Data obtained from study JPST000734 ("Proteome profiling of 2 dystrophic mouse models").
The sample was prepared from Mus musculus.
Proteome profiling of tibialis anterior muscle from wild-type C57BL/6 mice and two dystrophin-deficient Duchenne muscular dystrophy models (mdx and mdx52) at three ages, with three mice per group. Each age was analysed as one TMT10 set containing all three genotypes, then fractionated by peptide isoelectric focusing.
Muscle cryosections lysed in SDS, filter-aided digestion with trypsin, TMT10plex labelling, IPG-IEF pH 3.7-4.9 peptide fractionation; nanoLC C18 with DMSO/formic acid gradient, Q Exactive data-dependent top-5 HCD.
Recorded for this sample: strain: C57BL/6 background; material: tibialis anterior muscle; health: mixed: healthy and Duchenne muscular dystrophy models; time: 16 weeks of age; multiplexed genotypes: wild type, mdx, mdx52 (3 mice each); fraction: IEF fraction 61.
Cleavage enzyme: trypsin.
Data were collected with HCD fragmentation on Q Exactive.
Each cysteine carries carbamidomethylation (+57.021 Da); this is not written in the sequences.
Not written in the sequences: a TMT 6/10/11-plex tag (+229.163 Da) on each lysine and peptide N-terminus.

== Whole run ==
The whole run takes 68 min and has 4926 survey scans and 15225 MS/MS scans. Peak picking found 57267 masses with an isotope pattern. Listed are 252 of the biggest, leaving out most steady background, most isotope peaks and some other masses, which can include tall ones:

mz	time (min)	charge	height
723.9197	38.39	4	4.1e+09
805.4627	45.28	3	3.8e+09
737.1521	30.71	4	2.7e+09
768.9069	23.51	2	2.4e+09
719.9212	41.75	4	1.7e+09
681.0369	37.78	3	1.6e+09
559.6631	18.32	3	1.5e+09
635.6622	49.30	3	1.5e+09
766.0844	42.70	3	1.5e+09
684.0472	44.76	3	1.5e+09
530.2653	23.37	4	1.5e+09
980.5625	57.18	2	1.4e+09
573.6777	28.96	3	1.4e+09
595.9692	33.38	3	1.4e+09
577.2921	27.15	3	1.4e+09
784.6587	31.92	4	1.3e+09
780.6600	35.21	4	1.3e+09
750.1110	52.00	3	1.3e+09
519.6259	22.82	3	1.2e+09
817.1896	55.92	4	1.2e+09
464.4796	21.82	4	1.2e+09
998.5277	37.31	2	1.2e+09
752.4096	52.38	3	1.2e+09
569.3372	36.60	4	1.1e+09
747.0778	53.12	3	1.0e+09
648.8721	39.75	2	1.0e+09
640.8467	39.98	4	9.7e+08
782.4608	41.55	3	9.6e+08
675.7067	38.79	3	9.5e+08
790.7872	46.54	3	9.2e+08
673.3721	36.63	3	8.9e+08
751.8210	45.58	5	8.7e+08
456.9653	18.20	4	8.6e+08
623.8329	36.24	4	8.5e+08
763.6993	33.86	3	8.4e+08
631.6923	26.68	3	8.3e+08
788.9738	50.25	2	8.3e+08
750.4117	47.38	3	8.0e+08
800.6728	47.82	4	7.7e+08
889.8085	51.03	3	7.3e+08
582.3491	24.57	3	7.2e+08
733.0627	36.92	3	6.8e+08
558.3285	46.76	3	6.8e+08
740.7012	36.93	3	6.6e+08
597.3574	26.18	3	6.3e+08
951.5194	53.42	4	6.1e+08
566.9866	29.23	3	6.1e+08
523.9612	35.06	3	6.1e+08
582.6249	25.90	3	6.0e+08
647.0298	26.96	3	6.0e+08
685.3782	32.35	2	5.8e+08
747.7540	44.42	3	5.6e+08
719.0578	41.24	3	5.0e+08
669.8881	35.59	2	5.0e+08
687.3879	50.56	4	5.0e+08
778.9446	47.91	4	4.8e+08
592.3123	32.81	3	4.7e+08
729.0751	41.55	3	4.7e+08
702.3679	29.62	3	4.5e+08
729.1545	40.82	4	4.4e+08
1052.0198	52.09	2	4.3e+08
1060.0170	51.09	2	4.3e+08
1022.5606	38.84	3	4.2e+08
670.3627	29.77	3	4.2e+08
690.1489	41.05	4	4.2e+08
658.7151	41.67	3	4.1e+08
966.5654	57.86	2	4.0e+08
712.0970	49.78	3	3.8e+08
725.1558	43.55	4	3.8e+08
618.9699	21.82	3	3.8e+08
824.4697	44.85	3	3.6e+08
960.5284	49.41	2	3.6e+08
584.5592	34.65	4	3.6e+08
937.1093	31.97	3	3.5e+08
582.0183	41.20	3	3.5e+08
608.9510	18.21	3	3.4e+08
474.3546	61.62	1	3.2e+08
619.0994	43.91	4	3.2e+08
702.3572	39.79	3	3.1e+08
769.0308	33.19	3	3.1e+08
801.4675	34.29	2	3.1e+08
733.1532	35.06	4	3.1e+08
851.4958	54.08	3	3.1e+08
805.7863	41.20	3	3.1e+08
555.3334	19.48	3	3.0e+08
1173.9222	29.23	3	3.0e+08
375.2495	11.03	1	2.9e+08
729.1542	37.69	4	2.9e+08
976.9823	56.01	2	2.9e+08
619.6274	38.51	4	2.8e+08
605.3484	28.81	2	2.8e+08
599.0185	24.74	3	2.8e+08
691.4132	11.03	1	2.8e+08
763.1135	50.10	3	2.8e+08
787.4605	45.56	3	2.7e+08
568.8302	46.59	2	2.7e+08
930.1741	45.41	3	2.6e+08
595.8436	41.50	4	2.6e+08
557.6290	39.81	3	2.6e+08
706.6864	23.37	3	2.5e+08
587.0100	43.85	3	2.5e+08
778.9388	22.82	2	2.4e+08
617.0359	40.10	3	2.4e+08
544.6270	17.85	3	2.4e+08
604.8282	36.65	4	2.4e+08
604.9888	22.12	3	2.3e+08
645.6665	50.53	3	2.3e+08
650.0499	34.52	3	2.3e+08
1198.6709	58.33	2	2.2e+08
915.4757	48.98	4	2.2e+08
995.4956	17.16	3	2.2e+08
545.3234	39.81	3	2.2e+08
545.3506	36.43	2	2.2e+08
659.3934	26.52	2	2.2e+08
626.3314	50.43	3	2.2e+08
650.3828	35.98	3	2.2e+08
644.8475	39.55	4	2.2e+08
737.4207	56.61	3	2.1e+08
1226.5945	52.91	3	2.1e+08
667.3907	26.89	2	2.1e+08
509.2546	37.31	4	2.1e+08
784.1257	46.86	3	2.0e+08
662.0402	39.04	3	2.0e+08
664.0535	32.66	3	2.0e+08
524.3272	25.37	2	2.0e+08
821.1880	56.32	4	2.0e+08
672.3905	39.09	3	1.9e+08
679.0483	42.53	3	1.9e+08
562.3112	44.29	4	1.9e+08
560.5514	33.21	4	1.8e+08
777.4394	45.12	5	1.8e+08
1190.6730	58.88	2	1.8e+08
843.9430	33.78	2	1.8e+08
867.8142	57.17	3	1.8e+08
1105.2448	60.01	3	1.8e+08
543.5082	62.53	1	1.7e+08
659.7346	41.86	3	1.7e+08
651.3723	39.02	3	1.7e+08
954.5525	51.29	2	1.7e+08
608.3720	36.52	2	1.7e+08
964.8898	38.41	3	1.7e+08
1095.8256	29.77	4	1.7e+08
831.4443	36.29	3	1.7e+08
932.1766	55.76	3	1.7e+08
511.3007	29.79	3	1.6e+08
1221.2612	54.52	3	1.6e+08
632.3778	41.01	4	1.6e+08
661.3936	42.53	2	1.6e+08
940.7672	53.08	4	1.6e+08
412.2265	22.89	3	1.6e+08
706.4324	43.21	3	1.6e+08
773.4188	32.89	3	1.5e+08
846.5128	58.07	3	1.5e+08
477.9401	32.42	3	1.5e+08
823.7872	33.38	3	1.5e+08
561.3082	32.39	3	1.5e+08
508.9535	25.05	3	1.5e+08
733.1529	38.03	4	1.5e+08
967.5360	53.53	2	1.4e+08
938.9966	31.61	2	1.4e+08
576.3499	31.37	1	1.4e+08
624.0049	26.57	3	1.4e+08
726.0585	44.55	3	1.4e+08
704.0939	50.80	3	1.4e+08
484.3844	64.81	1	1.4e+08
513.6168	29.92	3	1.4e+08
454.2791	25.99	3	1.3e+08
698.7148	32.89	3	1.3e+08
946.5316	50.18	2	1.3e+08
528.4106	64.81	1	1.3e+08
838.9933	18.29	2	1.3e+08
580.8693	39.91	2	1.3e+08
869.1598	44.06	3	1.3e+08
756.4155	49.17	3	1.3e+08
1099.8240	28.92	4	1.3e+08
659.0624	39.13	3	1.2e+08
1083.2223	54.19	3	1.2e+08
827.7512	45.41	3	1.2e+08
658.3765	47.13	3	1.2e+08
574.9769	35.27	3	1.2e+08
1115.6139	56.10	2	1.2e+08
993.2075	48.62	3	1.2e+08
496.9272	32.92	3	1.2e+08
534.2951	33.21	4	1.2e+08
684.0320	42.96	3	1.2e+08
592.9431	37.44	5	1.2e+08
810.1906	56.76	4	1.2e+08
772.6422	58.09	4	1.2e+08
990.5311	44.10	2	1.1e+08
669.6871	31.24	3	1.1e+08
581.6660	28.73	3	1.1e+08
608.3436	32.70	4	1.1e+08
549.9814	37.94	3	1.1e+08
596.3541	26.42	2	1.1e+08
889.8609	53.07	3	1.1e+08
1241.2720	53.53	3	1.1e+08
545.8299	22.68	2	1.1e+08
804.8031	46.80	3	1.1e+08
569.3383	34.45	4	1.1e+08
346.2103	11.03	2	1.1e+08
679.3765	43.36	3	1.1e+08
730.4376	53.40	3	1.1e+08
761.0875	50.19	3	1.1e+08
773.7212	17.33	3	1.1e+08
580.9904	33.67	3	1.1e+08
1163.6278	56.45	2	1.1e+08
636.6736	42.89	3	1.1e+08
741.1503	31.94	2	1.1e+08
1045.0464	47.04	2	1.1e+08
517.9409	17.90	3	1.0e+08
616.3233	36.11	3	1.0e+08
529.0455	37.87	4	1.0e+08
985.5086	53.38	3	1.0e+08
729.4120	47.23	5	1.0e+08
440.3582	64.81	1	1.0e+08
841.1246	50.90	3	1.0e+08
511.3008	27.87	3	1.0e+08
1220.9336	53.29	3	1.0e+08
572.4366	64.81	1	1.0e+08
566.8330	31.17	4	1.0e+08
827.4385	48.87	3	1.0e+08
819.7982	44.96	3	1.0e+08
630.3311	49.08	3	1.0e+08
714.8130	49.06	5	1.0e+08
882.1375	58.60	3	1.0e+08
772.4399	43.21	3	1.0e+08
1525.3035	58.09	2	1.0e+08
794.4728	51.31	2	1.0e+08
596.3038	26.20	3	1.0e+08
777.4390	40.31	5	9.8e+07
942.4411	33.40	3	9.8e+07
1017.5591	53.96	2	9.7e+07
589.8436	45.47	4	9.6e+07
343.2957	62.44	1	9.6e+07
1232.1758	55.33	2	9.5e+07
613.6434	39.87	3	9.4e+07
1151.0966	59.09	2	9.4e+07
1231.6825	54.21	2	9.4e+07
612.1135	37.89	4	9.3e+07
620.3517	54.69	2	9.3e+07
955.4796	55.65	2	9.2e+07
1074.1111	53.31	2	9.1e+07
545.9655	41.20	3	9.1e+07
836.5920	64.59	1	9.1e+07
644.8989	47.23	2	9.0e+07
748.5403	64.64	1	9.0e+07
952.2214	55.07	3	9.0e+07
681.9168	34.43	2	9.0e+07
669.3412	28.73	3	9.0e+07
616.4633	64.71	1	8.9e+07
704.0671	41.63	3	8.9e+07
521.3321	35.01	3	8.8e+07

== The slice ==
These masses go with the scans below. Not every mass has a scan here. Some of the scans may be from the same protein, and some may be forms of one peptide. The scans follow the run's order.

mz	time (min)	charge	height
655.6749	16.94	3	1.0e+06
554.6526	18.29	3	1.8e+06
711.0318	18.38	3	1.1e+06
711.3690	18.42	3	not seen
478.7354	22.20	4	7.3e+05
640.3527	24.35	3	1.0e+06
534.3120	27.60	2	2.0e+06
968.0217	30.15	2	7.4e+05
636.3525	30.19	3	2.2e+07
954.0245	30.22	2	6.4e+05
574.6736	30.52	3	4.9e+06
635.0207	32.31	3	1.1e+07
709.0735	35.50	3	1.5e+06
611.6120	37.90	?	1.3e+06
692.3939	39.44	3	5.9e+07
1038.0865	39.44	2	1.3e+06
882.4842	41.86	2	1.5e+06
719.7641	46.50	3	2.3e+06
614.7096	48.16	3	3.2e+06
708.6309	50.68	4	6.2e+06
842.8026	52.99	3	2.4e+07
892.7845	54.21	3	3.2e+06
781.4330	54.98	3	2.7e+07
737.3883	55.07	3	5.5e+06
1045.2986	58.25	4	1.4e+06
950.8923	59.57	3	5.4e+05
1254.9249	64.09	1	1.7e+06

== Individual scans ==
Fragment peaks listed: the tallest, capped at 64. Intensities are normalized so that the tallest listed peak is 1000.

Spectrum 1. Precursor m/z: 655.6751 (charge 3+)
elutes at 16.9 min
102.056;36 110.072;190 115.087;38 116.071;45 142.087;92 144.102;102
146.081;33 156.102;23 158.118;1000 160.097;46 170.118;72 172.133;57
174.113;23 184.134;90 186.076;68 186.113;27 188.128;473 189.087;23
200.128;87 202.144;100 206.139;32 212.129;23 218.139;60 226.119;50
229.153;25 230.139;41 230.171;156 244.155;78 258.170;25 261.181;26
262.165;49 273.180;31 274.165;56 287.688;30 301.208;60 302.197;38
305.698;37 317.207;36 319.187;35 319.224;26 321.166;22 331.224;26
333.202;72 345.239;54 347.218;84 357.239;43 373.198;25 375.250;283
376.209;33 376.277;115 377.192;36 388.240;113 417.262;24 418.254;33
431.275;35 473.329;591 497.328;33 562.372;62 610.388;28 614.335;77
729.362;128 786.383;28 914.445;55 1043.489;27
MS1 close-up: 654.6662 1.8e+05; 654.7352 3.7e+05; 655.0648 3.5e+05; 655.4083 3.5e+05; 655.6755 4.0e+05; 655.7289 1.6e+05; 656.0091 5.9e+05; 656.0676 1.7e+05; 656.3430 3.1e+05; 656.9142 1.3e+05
Proposed peptide: ASPEDGQESPQHPK
Confidence: 99%
Marked peaks: 473.329 y2, 110.072 imm H, 230.171 tag ion, 729.362 b5, 376.277 y1, 388.240 b2, 614.335 b4, 301.208 b1, 914.445 b7, 305.698 y3^2+, 102.056 imm E, 418.254 y5^2+, 610.388 y3, 786.383 b6, 1043.489 b8

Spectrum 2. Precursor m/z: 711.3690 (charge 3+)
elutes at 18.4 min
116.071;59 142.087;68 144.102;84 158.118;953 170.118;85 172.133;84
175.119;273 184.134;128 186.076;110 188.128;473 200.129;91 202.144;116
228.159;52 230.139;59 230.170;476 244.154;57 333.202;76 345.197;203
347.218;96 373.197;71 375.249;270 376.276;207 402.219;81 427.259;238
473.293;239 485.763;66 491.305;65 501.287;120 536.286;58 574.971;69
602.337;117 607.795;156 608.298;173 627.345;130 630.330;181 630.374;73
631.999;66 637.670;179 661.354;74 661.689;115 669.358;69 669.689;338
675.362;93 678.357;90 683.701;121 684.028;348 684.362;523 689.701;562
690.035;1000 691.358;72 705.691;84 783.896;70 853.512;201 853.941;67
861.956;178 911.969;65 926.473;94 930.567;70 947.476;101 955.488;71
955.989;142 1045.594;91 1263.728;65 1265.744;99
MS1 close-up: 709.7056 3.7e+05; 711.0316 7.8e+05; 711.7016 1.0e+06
Proposed peptide: DGVEM[Oxidation]TREDSYKAR selected as M+1
Confidence: 99%
Marked peaks: 690.035 precursor-CH4SO^3+ isotope, 689.701 precursor-CH4SO^3+, 230.170 tag ion, 175.119 y1, 473.293 a3, 427.259 y5^2+, 345.197 b1, 853.512 y5, 630.330 b4, 627.345 y8^2+, 501.287 b3, 602.337 a4, 402.219 b2, 669.358 y9-NH3^2+

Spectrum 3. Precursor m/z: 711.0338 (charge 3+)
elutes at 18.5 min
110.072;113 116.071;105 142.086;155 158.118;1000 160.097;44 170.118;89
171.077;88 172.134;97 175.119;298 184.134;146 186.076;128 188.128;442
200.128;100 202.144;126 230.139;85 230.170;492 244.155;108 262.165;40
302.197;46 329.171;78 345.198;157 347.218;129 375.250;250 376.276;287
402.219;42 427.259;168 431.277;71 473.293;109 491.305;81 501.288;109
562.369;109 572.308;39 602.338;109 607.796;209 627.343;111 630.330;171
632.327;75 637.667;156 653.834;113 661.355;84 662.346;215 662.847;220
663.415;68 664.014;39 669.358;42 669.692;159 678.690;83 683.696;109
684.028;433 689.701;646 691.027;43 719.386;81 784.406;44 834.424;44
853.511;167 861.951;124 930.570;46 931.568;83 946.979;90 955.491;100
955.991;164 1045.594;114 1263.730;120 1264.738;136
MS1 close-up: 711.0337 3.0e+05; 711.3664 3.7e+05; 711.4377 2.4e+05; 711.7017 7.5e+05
Proposed peptide: DGVEM[Oxidation]TREDSYKAR
Confidence: 75%
Marked peaks: 689.701 precursor-CH4SO^3+, 230.170 tag ion, 175.119 y1, 630.330 b4, 427.259 y5^2+, 853.511 y5, 345.198 b1, 627.343 y8^2+, 602.338 a4, 473.293 a3, 501.288 b3, 669.358 y9-NH3^2+, 402.219 b2

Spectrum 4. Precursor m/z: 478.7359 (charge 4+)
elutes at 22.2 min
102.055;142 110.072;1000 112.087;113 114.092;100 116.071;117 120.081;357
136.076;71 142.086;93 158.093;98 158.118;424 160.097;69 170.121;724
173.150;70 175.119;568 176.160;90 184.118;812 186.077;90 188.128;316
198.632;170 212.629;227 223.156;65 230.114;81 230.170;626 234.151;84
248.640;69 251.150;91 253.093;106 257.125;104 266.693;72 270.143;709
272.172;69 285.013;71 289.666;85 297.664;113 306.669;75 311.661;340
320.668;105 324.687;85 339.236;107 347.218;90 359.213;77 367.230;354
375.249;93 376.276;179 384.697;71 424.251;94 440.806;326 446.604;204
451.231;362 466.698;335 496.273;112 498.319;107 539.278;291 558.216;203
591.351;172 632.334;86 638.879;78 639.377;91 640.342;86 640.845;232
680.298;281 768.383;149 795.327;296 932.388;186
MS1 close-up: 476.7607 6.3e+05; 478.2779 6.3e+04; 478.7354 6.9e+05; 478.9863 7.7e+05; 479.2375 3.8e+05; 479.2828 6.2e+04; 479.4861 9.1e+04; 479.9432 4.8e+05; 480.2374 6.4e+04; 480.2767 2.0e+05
Proposed peptide: HGDTAGVIHDNDFER
Confidence: 99%
Marked peaks: 110.072 imm H, 184.118 b1^2+, 270.143 b3^2+, 230.170 tag ion, 175.119 y1, 451.231 y3, 120.081 imm F, 367.230 b1, 311.661 b4-H2O^2+, 466.698 y7^2+, 795.327 y6, 539.278 b3, 680.298 y5, 212.629 b2^2+, 932.388 y7, 768.383 b6, 102.055 imm E, 112.087 imm R-NH3, 339.236 a1, 253.093 internal-HD, 320.668 b4^2+, 158.093 y1-NH3, 424.251 b2, 251.150 internal-IH, 230.114 internal-TAG, 384.697 b6^2+, 223.156 internal-IH-CO

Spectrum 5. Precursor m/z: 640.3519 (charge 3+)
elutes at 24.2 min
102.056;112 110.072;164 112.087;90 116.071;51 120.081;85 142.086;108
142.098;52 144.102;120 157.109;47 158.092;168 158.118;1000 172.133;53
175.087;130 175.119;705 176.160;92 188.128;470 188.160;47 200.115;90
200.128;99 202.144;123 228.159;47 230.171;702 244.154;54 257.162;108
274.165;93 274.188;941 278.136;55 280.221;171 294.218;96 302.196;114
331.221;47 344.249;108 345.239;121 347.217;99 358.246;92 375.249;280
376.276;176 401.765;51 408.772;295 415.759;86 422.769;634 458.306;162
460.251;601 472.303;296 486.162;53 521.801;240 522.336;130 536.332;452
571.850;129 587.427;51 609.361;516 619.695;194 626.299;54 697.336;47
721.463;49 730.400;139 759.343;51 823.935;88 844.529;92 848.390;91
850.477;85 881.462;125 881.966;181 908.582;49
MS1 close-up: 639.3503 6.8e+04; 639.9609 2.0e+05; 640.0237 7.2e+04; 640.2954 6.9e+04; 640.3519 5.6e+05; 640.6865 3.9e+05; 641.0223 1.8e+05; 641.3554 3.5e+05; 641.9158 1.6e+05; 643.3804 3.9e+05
Proposed peptide: KQEVQAW[Oxidation]DGEVR
Confidence: 75%
Marked peaks: 274.188 y2, 175.119 y1, 230.171 tag ion, 422.769 b3^2+, 460.251 y4, 536.332 b5^2+, 472.303 b4^2+, 158.092 y1-NH3, 730.400 b8^2+, 571.850 b6^2+, 102.056 imm E, 257.162 y2-NH3, 294.218 b1^2+, 844.529 b3, 358.246 b2^2+, 848.390 y7, 112.087 imm R-NH3, 759.343 y6-H2O, 587.427 b1, 157.109 y1-H2O

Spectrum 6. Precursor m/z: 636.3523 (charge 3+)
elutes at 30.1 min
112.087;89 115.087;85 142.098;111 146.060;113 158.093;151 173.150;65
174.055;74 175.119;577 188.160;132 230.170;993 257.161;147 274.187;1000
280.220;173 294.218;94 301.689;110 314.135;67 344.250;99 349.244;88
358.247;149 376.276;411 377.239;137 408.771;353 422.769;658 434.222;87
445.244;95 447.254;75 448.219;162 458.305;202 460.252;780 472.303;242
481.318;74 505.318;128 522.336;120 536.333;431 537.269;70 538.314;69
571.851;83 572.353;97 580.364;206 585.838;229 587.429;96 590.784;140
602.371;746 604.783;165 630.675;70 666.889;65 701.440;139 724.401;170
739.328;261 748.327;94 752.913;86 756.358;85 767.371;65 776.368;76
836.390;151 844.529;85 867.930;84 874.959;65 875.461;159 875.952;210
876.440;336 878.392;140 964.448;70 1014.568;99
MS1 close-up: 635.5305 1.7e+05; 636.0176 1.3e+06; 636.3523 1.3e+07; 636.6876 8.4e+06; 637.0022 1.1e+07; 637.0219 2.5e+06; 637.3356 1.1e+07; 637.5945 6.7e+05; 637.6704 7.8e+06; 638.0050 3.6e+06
Proposed peptide: KQEVQAW[Trp->Kynurenin]DGEVR
Confidence: 90%
Marked peaks: 274.187 y2, 230.170 tag ion, 460.252 y4, 422.769 b3^2+, 175.119 y1, 536.333 b5^2+, 472.303 b4^2+, 724.401 b8^2+, 836.390 y7, 158.093 y1-NH3, 358.247 b2^2+, 257.161 y2-NH3, 572.353 b6^2+ isotope, 587.429 b1, 748.327 y6-NH3, 294.218 b1^2+, 112.087 imm R-NH3, 349.244 b2-H2O^2+, 752.913 b9^2+, 844.529 b3, 571.851 b6^2+, 630.675 precursor-NH3^3+, 964.448 y8, 666.889 b7^2+

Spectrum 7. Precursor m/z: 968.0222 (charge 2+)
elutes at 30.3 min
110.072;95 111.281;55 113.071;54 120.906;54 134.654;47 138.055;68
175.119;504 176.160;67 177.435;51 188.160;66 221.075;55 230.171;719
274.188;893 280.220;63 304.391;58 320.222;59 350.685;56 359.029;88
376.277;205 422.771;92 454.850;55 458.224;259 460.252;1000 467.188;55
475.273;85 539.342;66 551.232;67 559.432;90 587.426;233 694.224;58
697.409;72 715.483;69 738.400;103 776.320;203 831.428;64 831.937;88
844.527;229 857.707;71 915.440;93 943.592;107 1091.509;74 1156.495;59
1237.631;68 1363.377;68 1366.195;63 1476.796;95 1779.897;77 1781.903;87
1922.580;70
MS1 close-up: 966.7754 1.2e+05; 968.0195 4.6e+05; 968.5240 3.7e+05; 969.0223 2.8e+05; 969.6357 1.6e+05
Against scan 6, this peptide measures about 27.99 Da heavier. The peaks in common include that scan's b1, b3, y1, y2 and y4. Shifted by that mass, divided by the ion's charge: that scan's b8^2+ to 738.400.
Proposed peptide: KQEVQAW[Dioxidation]DGEVR
Confidence: 85%
Marked peaks: 460.252 y4, 274.188 y2, 230.171 tag ion, 175.119 y1, 587.426 b1, 844.527 b3, 776.320 y6-NH3, 943.592 b4, 738.400 b8^2+, 559.432 a1, 831.937 b10^2+ isotope, 1091.509 y9, 715.483 b2, 831.428 b10^2+

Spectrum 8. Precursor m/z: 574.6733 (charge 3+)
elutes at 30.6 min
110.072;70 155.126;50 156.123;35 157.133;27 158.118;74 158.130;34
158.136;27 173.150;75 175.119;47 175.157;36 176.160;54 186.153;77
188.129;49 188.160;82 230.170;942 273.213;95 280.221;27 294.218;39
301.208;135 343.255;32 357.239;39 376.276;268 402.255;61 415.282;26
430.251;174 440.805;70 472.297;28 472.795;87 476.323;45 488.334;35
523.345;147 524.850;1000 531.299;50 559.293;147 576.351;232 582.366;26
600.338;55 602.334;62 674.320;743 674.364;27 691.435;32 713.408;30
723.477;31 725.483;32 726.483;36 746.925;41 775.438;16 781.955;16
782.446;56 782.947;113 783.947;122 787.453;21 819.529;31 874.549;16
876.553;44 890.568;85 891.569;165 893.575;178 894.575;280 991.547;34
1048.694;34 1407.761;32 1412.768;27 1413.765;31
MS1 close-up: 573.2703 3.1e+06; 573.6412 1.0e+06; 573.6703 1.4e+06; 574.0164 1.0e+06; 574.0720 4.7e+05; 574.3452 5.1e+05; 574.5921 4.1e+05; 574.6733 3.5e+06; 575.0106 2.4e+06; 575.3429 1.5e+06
Proposed peptide: AEEDPAKFK
Confidence: 99%
Marked peaks: 524.850 y5^2+, 230.170 tag ion, 674.320 b4, 376.276 y1, 430.251 b2, 559.293 b3, 523.345 y2, 301.208 b1, 273.213 a1, 440.805 y3^2+, 402.255 a2, 600.338 b7^2+, 531.299 a3, 476.323 y4^2+, 1048.694 y5, 582.366 y6^2+

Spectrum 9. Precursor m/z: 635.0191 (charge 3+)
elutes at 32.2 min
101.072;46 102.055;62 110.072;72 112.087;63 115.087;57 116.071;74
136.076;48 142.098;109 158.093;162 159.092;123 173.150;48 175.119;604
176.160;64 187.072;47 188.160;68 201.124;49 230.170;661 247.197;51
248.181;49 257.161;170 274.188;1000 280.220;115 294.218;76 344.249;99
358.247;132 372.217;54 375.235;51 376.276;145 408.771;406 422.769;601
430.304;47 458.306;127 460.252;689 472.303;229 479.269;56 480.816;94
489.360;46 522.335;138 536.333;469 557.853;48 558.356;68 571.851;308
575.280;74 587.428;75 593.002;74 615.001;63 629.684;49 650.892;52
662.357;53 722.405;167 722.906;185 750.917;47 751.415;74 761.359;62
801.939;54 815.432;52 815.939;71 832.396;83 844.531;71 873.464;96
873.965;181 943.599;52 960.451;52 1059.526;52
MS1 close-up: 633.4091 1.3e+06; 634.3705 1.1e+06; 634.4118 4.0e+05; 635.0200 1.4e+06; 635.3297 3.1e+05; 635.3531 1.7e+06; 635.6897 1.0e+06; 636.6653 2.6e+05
Compared with scan 6, the neutral mass is about 4.00 Da lighter. Shared peaks include scan 6's b3, b3^2+, b4^2+, b5^2+, b6^2+, y1, y2 and y4. Shifted by that mass, divided by the ion's charge: that scan's b8^2+ to 722.405, b9^2+ to 750.917, y7 to 832.396, y8 to 960.451.
Proposed peptide: KQEVQAWDGEVR
Confidence: 99%
Marked peaks: 274.188 y2, 460.252 y4, 230.170 tag ion, 175.119 y1, 422.769 b3^2+, 536.333 b5^2+, 571.851 b6^2+, 472.303 b4^2+, 722.906 b8^2+ isotope, 257.161 y2-NH3, 722.405 b8^2+, 158.093 y1-NH3, 358.247 b2^2+, 159.092 imm W, 832.396 y7, 294.218 b1^2+, 587.428 b1, 575.280 y5, 751.415 b9^2+ isotope, 844.531 b3, 815.939 b10^2+ isotope, 112.087 imm R-NH3, 102.055 imm E, 761.359 y6, 960.451 y8, 1059.526 y9, 943.599 b4, 815.432 b10^2+, 750.917 b9^2+, 187.072 internal-GE, 101.072 imm Q

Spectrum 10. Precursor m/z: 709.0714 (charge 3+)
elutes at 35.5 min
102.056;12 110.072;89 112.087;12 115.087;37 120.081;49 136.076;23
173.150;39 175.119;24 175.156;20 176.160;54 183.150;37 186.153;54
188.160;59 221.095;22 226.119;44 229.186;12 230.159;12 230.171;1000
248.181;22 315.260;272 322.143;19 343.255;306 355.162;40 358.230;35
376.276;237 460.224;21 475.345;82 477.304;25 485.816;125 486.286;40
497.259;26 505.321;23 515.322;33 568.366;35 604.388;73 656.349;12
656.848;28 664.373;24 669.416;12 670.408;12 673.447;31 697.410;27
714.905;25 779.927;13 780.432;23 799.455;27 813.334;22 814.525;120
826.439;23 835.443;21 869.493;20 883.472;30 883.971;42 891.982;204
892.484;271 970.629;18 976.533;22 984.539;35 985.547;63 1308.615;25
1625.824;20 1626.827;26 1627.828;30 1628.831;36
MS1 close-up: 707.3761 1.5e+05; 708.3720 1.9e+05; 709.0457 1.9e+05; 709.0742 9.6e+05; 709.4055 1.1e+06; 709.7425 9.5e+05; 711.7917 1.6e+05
Proposed peptide: LPQETAGNDRPIEVK
Confidence: 99%
Marked peaks: 230.171 tag ion, 343.255 b1, 315.260 a1, 892.484 y14^2+ isotope, 376.276 y1, 891.982 y14^2+, 485.816 y6^2+, 814.525 y5, 475.345 y2, 604.388 y3, 883.971 y14-NH3^2+ isotope, 355.162 internal-PQE, 568.366 b3, 883.472 y14-NH3^2+, 697.410 b4, 477.304 y6-NH3^2+, 714.905 y11^2+, 869.493 b6, 970.629 y6, 112.087 imm R-NH3, 656.349 b10^2+, 102.056 imm E, 669.416 a4

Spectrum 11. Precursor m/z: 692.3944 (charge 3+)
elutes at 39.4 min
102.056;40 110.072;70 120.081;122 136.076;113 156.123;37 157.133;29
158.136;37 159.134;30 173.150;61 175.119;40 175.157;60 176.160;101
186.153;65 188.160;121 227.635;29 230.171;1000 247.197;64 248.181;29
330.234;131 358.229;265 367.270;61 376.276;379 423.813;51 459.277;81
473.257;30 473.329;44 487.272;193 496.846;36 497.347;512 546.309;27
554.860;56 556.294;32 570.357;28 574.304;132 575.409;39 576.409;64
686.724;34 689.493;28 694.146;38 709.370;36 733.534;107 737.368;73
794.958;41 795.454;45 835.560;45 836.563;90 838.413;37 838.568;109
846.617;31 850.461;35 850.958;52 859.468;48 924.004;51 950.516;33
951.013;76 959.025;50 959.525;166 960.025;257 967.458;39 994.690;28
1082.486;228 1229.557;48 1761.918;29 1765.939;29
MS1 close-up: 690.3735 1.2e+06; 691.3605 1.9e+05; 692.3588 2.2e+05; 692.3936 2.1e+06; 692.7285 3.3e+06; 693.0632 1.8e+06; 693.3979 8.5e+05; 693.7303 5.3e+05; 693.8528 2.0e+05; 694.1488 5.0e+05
Proposed peptide: QESYTEDFIKK
Confidence: 99%
Marked peaks: 230.171 tag ion, 497.347 y4^2+, 376.276 y1, 358.229 b1, 1082.486 b7, 487.272 b2, 574.304 b3, 330.234 a1, 120.081 imm F, 136.076 imm Y, 733.534 y2, 459.277 a2, 737.368 b4, 367.270 y2^2+, 554.860 y5^2+, 850.958 y10-NH3^2+, 423.813 y3^2+, 859.468 y10^2+, 1229.557 b8, 795.454 y9^2+ isotope, 794.958 y9^2+, 102.056 imm E, 967.458 b6, 838.413 b5, 709.370 a4, 686.724 precursor-NH3^3+, 556.294 b3-H2O, 846.617 y3, 546.309 a3

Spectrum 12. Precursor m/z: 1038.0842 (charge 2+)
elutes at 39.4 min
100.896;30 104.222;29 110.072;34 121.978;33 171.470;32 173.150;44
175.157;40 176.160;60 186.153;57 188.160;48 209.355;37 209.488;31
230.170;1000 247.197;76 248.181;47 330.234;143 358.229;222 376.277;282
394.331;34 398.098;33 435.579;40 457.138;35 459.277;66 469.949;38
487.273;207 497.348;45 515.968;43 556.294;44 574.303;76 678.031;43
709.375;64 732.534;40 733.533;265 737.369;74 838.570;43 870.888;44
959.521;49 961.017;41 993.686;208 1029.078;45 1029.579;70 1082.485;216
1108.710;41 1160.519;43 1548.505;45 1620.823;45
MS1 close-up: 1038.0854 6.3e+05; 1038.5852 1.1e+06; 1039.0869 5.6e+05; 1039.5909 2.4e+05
The same neutral mass as scan 11, at another charge and at about the same time. Recurring here: scan 11's b1, b2, b3, b4, b7, y1 and y2.
Proposed peptide: QESYTEDFIKK
Confidence: 99%
Marked peaks: 230.170 tag ion, 376.277 y1, 733.533 y2, 358.229 b1, 1082.485 b7, 993.686 y4, 487.273 b2, 330.234 a1, 574.303 b3, 737.369 b4, 1029.579 precursor-NH3^2+, 459.277 a2, 709.375 a4, 1029.078 precursor-H2O^2+, 556.294 b3-H2O, 1108.710 y5

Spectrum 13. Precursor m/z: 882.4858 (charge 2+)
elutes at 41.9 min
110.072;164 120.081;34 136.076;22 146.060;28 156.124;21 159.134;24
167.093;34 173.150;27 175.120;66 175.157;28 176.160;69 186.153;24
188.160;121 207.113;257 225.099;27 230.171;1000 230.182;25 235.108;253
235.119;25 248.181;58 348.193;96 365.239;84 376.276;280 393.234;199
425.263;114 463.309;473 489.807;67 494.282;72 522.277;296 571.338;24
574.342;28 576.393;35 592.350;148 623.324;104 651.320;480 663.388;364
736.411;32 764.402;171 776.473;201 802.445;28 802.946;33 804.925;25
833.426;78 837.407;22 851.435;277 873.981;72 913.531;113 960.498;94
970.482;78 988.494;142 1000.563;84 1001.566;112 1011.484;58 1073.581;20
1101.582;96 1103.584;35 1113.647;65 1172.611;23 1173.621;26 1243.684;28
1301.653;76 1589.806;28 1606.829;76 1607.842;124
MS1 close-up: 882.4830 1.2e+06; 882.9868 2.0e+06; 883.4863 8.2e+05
Proposed peptide: YEELSHLAESK
Confidence: 99%
Marked peaks: 230.171 tag ion, 651.320 b3, 463.309 y2, 663.388 y4, 522.277 b2, 376.276 y1, 851.435 b5, 776.473 y5, 393.234 b1, 764.402 b4, 110.072 imm H, 592.350 y3, 988.494 b6, 913.531 y6, 623.324 a3, 1101.582 b7, 960.498 a6, 1000.563 y7, 365.239 a1, 833.426 b5-H2O, 970.482 b6-H2O, 1301.653 b9, 494.282 a2, 1113.647 y8, 736.411 a4, 574.342 y3-H2O, 225.099 internal-SH, 1173.621 b8 isotope, 1172.611 b8, 136.076 imm Y, 1073.581 a7

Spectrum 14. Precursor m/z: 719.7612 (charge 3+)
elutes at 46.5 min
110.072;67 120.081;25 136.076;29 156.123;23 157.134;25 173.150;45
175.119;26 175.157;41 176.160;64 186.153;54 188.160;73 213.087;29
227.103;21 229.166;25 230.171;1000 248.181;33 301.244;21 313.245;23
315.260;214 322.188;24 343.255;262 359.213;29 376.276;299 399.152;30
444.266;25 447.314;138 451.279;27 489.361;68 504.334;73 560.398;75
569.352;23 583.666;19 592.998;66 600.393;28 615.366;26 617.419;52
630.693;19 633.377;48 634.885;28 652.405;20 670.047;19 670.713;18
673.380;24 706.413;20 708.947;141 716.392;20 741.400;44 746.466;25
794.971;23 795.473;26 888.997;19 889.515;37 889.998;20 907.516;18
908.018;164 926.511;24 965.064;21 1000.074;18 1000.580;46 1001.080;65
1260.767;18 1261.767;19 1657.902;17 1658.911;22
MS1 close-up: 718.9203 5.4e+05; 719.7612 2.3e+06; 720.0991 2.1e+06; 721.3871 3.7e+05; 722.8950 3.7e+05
Proposed peptide: LPEGDLGKE[Methyl]IEQK
Confidence: 90%
Marked peaks: 230.171 tag ion, 376.276 y1, 343.255 b1, 315.260 a1, 908.018 y12^2+, 708.947 y8^2+, 504.334 y2, 633.377 y3, 741.400 b5, 889.515 y5, 399.152 internal-PEGD, 634.885 b8^2+, 615.366 y3-H2O, 795.473 y10^2+ isotope, 746.466 y4, 794.971 y10^2+, 569.352 b3, 706.413 b9^2+, 652.405 y7^2+

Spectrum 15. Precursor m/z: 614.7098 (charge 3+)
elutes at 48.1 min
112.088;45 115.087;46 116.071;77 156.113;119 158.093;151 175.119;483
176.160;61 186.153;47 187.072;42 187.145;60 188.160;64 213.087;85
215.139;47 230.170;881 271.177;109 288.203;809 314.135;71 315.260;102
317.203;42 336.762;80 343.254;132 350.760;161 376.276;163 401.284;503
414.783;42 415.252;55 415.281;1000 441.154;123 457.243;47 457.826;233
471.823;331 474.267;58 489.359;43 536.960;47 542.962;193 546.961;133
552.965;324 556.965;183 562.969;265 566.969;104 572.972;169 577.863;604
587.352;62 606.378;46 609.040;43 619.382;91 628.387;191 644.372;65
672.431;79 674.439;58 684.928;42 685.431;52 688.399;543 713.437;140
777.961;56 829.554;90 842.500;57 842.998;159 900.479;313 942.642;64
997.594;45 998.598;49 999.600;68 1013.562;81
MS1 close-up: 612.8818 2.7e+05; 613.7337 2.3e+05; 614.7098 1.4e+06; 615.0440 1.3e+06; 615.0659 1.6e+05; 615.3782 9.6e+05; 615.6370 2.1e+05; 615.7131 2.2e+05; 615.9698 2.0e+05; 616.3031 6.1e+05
Proposed peptide: LKELPDTLGELR
Confidence: 99%
Marked peaks: 415.281 b3^2+, 230.170 tag ion, 288.203 y2, 577.863 b6^2+, 688.399 y6, 175.119 y1, 471.823 b4^2+, 900.479 y8, 628.387 b7^2+, 350.760 b2^2+, 158.093 y1-NH3, 713.437 b9^2+, 343.254 b1, 271.177 y2-NH3, 315.260 a1, 619.382 b7-H2O^2+, 829.554 b3, 213.087 internal-PD, 1013.562 y9, 314.135 internal-PDT, 942.642 b4, 587.352 y5, 187.145 internal-TL-CO, 474.267 y4, 777.961 b10^2+, 685.431 b8^2+ isotope, 457.243 y4-NH3, 215.139 internal-TL, 112.088 imm R-NH3, 187.072 internal-GE, 684.928 b8^2+

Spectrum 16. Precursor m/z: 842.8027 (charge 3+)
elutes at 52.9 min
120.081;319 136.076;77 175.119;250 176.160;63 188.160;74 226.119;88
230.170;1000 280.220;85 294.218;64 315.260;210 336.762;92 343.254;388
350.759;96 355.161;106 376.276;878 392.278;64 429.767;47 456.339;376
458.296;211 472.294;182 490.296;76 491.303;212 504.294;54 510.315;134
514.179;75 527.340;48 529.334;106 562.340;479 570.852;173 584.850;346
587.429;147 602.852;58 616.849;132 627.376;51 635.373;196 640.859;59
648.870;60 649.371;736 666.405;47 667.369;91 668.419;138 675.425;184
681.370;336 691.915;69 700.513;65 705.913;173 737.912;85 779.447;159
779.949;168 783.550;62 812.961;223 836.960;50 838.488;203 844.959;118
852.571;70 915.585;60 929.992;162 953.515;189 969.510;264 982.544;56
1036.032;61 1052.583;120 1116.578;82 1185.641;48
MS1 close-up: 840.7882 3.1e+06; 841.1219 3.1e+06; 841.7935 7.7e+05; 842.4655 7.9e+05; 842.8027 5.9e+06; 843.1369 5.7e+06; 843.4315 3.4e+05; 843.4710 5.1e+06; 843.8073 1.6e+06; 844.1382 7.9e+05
Proposed peptide: ILPDGEDFLAVQTSQGVPVRR
Confidence: 90%
Marked peaks: 230.170 tag ion, 649.371 y12^2+, 343.254 b1, 456.339 b2, 120.081 imm F, 969.510 b7, 175.119 y1, 315.260 a1, 705.913 y13^2+, 779.949 y14^2+ isotope, 929.992 y17^2+, 779.447 y14^2+, 668.419 b4, 510.315 y4-NH3, 1116.578 b8, 514.179 internal-PDGED, 1036.032 y19^2+, 640.859 y12-NH3^2+, 982.544 y9-NH3, 836.960 y15^2+, 527.340 y4, 666.405 y6-NH3

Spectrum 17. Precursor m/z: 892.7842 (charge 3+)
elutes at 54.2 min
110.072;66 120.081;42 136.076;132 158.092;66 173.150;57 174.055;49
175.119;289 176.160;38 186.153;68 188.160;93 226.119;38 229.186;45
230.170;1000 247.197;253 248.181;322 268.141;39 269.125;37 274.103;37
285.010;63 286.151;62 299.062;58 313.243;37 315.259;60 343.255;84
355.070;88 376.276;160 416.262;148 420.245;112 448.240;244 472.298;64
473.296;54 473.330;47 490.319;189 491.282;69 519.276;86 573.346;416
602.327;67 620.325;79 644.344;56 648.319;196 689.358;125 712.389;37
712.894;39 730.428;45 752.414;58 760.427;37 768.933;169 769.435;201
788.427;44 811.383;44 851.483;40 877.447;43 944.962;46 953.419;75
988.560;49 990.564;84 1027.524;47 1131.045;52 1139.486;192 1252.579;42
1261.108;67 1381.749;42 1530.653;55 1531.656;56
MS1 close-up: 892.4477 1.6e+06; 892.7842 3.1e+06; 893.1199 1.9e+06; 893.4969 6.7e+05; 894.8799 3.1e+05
Proposed peptide: WAEYHADIYDKVSGELQR with a potassium ion in place of a proton (+37.956 Da); the site is not settled
Confidence: 40%
Marked peaks: 230.170 tag ion, 573.346 y8^2+, 175.119 y1, 769.435 y11^2+ isotope, 768.933 y11^2+, 416.262 y3, 136.076 imm Y, 689.358 y6, 602.327 y5, 110.072 imm H, 158.092 y1-NH3, 286.151 y2-NH3, 1531.656 b10, 1131.045 b15^2+, 944.962 b11^2+, 788.427 y7, 712.894 y10^2+ isotope, 712.389 y10^2+, 274.103 internal-SGE, 760.427 y11-NH3^2+

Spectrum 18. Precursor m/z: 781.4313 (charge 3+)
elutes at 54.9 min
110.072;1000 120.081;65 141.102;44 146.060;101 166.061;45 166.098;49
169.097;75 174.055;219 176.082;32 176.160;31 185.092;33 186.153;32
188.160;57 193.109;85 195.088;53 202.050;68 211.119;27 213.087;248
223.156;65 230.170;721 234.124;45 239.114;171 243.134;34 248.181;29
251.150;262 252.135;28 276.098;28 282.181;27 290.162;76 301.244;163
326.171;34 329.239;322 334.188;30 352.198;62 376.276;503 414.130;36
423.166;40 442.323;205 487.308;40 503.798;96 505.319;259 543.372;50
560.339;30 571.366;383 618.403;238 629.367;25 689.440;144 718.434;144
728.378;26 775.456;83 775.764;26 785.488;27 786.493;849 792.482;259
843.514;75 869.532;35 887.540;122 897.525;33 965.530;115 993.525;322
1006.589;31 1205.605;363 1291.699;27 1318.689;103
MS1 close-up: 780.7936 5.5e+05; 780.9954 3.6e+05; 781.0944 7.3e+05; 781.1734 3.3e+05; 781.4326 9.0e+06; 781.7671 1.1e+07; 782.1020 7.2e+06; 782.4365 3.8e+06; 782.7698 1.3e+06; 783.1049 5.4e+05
Proposed peptide: VLEFGW[Dioxidation]PDLHTPALEK
Confidence: 90%
Marked peaks: 110.072 imm H, 786.493 y5, 230.170 tag ion, 376.276 y1, 571.366 b3, 1205.605 b8, 329.239 b1, 993.525 b6, 251.150 internal-LH, 505.319 y2, 213.087 internal-PD, 618.403 y3, 442.323 b2, 239.114 internal-HT, 301.244 a1, 718.434 b4, 689.440 y4, 887.540 y6, 965.530 a6, 1318.689 b9, 503.798 y7-H2O^2+, 775.456 b5, 169.097 internal-PA, 223.156 internal-LH-CO, 120.081 imm F, 352.198 internal-LHT, 543.372 a3, 141.102 internal-PA-CO, 423.166 internal-FGW[Dioxidation], 487.308 y2-H2O, 869.532 y6-H2O, 326.171 internal-PDL, 243.134 internal-LE, 185.092 internal-PD-CO, 1006.589 y7-H2O, 560.339 y8-H2O^2+, 334.188 internal-LHT-H2O, 276.098 internal-GW[Dioxidation], 211.119 internal-HT-CO, 282.181 internal-PAL, 728.378 b10^2+, 775.764 precursor-NH3^3+

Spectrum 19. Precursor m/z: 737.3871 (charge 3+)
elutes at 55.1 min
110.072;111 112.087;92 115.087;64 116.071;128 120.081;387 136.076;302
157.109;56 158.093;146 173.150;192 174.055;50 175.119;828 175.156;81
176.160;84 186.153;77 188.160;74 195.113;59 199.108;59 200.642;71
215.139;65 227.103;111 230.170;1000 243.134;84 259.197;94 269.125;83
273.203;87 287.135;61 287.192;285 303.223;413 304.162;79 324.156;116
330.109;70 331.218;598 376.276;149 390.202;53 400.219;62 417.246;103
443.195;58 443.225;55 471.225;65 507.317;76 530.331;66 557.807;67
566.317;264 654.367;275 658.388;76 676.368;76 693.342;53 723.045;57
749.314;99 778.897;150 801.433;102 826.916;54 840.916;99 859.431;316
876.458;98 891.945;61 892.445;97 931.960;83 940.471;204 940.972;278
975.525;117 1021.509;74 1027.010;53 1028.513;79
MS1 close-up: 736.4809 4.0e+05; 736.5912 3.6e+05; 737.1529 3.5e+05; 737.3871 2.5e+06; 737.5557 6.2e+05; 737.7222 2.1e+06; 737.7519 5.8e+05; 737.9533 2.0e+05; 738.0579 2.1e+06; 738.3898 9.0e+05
Proposed peptide: TPPEFYDRVW[Dioxidation]QILER
Confidence: 90%
Marked peaks: 230.170 tag ion, 175.119 y1, 331.218 b1, 303.223 a1, 120.081 imm F, 859.431 y6-NH3, 136.076 imm Y, 940.972 y14^2+ isotope, 654.367 b4, 566.317 y8^2+, 940.471 y14^2+, 778.897 y11^2+, 158.093 y1-NH3, 975.525 y7, 324.156 internal-PPE, 227.103 internal-PE, 417.246 y3, 801.433 b5, 840.916 b11^2+, 749.314 internal-PPEFYD, 876.458 y6, 892.445 y13^2+ isotope, 112.087 imm R-NH3, 243.134 internal-LE, 931.960 y14-NH3^2+, 304.162 y2, 507.317 b3-H2O, 658.388 y5, 557.807 y8-NH3^2+, 530.331 y4, 471.225 internal-PPEF, 215.139 internal-LE-CO, 400.219 y3-NH3, 287.135 y2-NH3, 891.945 y13^2+, 199.108 internal-PE-CO, 195.113 internal-PP, 157.109 y1-H2O

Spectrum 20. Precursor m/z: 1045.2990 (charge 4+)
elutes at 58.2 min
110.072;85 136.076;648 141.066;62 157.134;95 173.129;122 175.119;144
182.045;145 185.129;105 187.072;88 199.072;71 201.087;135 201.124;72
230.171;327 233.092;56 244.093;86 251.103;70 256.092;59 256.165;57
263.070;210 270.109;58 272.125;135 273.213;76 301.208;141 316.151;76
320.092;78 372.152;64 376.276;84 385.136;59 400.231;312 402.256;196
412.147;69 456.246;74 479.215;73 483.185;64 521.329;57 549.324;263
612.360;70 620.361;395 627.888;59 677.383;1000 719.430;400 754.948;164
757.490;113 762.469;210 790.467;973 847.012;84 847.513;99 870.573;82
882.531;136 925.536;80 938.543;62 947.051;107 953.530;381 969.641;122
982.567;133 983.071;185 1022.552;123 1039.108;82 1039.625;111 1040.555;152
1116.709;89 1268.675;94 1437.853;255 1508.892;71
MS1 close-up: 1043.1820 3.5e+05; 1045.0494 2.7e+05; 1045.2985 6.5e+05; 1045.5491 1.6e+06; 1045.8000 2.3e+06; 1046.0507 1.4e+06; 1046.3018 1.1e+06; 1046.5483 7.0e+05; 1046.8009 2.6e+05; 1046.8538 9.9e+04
Proposed peptide: ATFAGLYSLDM[Oxidation]GEEGDQAIAEALAAPSHFVLKPQR
Confidence: 99%
Marked peaks: 677.383 b5, 790.467 b6, 136.076 imm Y, 719.430 y10^2+, 620.361 b4, 953.530 b7, 230.171 tag ion, 400.231 y3, 549.324 b3, 1437.853 y10, 263.070 internal-DM[Oxidation], 762.469 a6, 402.256 b2, 983.071 y16^2+ isotope, 754.948 y11^2+, 1040.555 b8, 175.119 y1, 301.208 b1, 882.531 y14^2+, 201.087 internal-AE, 272.125 internal-AEA, 982.567 y16^2+, 1022.552 b8-H2O, 969.641 y6, 173.129 internal-SL-CO, 757.490 y4, 947.051 y15^2+, 185.129 internal-AI, 847.513 y13^2+ isotope, 157.134 internal-AI-CO, 1268.675 b10, 1116.709 y7, 187.072 internal-GE, 244.093 internal-DQ, 110.072 imm H, 847.012 y13^2+, 870.573 y5, 1039.108 y17^2+, 925.536 a7, 320.092 internal-DM[Oxidation]G, 273.213 a1, 316.151 internal-SLD, 479.215 internal-YSLD, 201.124 internal-SL, 1508.892 y11, 251.103 internal-YS, 372.152 internal-GDQA, 938.543 y15-NH3^2+, 521.329 a3, 256.165 internal-AIA, 233.092 internal-YS-H2O

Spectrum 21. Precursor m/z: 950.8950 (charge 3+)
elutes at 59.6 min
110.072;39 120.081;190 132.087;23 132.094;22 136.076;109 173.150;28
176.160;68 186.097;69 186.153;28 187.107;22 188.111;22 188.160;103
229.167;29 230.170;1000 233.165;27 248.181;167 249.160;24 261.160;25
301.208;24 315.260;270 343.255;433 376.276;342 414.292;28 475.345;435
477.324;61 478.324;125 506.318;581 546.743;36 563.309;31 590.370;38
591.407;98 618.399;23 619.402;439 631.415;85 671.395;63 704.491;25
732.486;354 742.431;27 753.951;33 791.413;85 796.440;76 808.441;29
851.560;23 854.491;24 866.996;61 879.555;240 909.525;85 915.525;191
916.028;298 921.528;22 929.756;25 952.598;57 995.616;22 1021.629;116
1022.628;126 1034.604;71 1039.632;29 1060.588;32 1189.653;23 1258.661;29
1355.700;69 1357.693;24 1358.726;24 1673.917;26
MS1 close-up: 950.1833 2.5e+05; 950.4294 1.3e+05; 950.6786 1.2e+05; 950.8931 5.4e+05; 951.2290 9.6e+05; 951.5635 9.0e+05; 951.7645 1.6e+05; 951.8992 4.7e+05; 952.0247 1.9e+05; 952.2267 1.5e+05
Proposed peptide: LYILFAAPPEKDILW[Dioxidation]DVK
Confidence: 90%
Marked peaks: 230.170 tag ion, 506.318 b2, 619.402 b3, 475.345 y2, 343.255 b1, 732.486 b4, 376.276 y1, 916.028 y11^2+ isotope, 315.260 a1, 879.555 b5, 915.525 y11^2+, 120.081 imm F, 1022.628 b7 isotope, 478.324 a2, 1021.629 b7, 136.076 imm Y, 591.407 a3, 791.413 y4-NH3, 909.525 internal-PPEKDI, 796.440 internal-PPEKD, 1034.604 y6, 866.996 y10^2+, 590.370 y3, 753.951 y8^2+, 808.441 y4, 233.165 internal-LF-CO, 261.160 internal-LF, 704.491 a4, 851.560 a5, 921.528 y5

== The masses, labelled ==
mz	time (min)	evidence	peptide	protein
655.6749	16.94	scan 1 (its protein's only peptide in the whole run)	ASPEDGQESPQHPK	Cabin1 (rests on one peptide)
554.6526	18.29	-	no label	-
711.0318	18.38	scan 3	DGVEM[Oxidation]TREDSYKAR (uncertain)	Mybpc2, if the peptide is right
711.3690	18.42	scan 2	DGVEM[Oxidation]TREDSYKAR selected as M+1	Mybpc2
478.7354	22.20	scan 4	HGDTAGVIHDNDFER	Ppp1r3a
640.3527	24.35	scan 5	KQEVQAW[Oxidation]DGEVR (uncertain)	Usp5, if the peptide is right
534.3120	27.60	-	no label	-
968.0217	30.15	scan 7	KQEVQAW[Dioxidation]DGEVR	Usp5
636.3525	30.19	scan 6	KQEVQAW[Trp->Kynurenin]DGEVR	Usp5
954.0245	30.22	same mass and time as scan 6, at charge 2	KQEVQAW[Trp->Kynurenin]DGEVR	Usp5
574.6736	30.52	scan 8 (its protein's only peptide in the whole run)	AEEDPAKFK	Pitpna (rests on one peptide)
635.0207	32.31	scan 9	KQEVQAWDGEVR	Usp5
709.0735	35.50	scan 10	LPQETAGNDRPIEVK	Ppp1r3a
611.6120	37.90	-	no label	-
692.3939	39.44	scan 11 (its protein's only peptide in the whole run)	QESYTEDFIKK	Mrps9 (rests on one peptide)
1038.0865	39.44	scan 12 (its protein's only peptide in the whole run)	QESYTEDFIKK	Mrps9 (rests on one peptide)
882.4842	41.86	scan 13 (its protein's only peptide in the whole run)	YEELSHLAESK	Utrn (rests on one peptide)
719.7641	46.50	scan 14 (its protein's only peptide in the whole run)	LPEGDLGKE[Methyl]IEQK	Eif5a (rests on one peptide)
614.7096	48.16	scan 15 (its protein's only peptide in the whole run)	LKELPDTLGELR	Lrsam1 (rests on one peptide)
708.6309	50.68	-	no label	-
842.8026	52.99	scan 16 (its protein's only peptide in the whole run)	ILPDGEDFLAVQTSQGVPVRR	Inppl1 (rests on one peptide)
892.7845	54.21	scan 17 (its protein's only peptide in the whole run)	WAEYHADIYDKVSGELQR, carrying a potassium ion in place of a proton (+37.956 Da) at an undetermined site (only a guess)	Phpt1, if the peptide is right (rests on one peptide)
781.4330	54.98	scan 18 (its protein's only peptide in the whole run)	VLEFGW[Dioxidation]PDLHTPALEK	Tns1 (rests on one peptide)
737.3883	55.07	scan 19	TPPEFYDRVW[Dioxidation]QILER	Phkb
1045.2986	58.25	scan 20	ATFAGLYSLDM[Oxidation]GEEGDQAIAEALAAPSHFVLKPQR	Gss
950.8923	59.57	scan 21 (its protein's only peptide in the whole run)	LYILFAAPPEKDILW[Dioxidation]DVK	Lars2 (rests on one peptide)
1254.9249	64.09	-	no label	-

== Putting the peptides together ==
- Scans 4 and 10: 2 peptides of Protein phosphatase 1 regulatory subunit 3A (Ppp1r3a, Q99MR9). These scans cover residues 732-746 and 766-780 of its 1089 residues.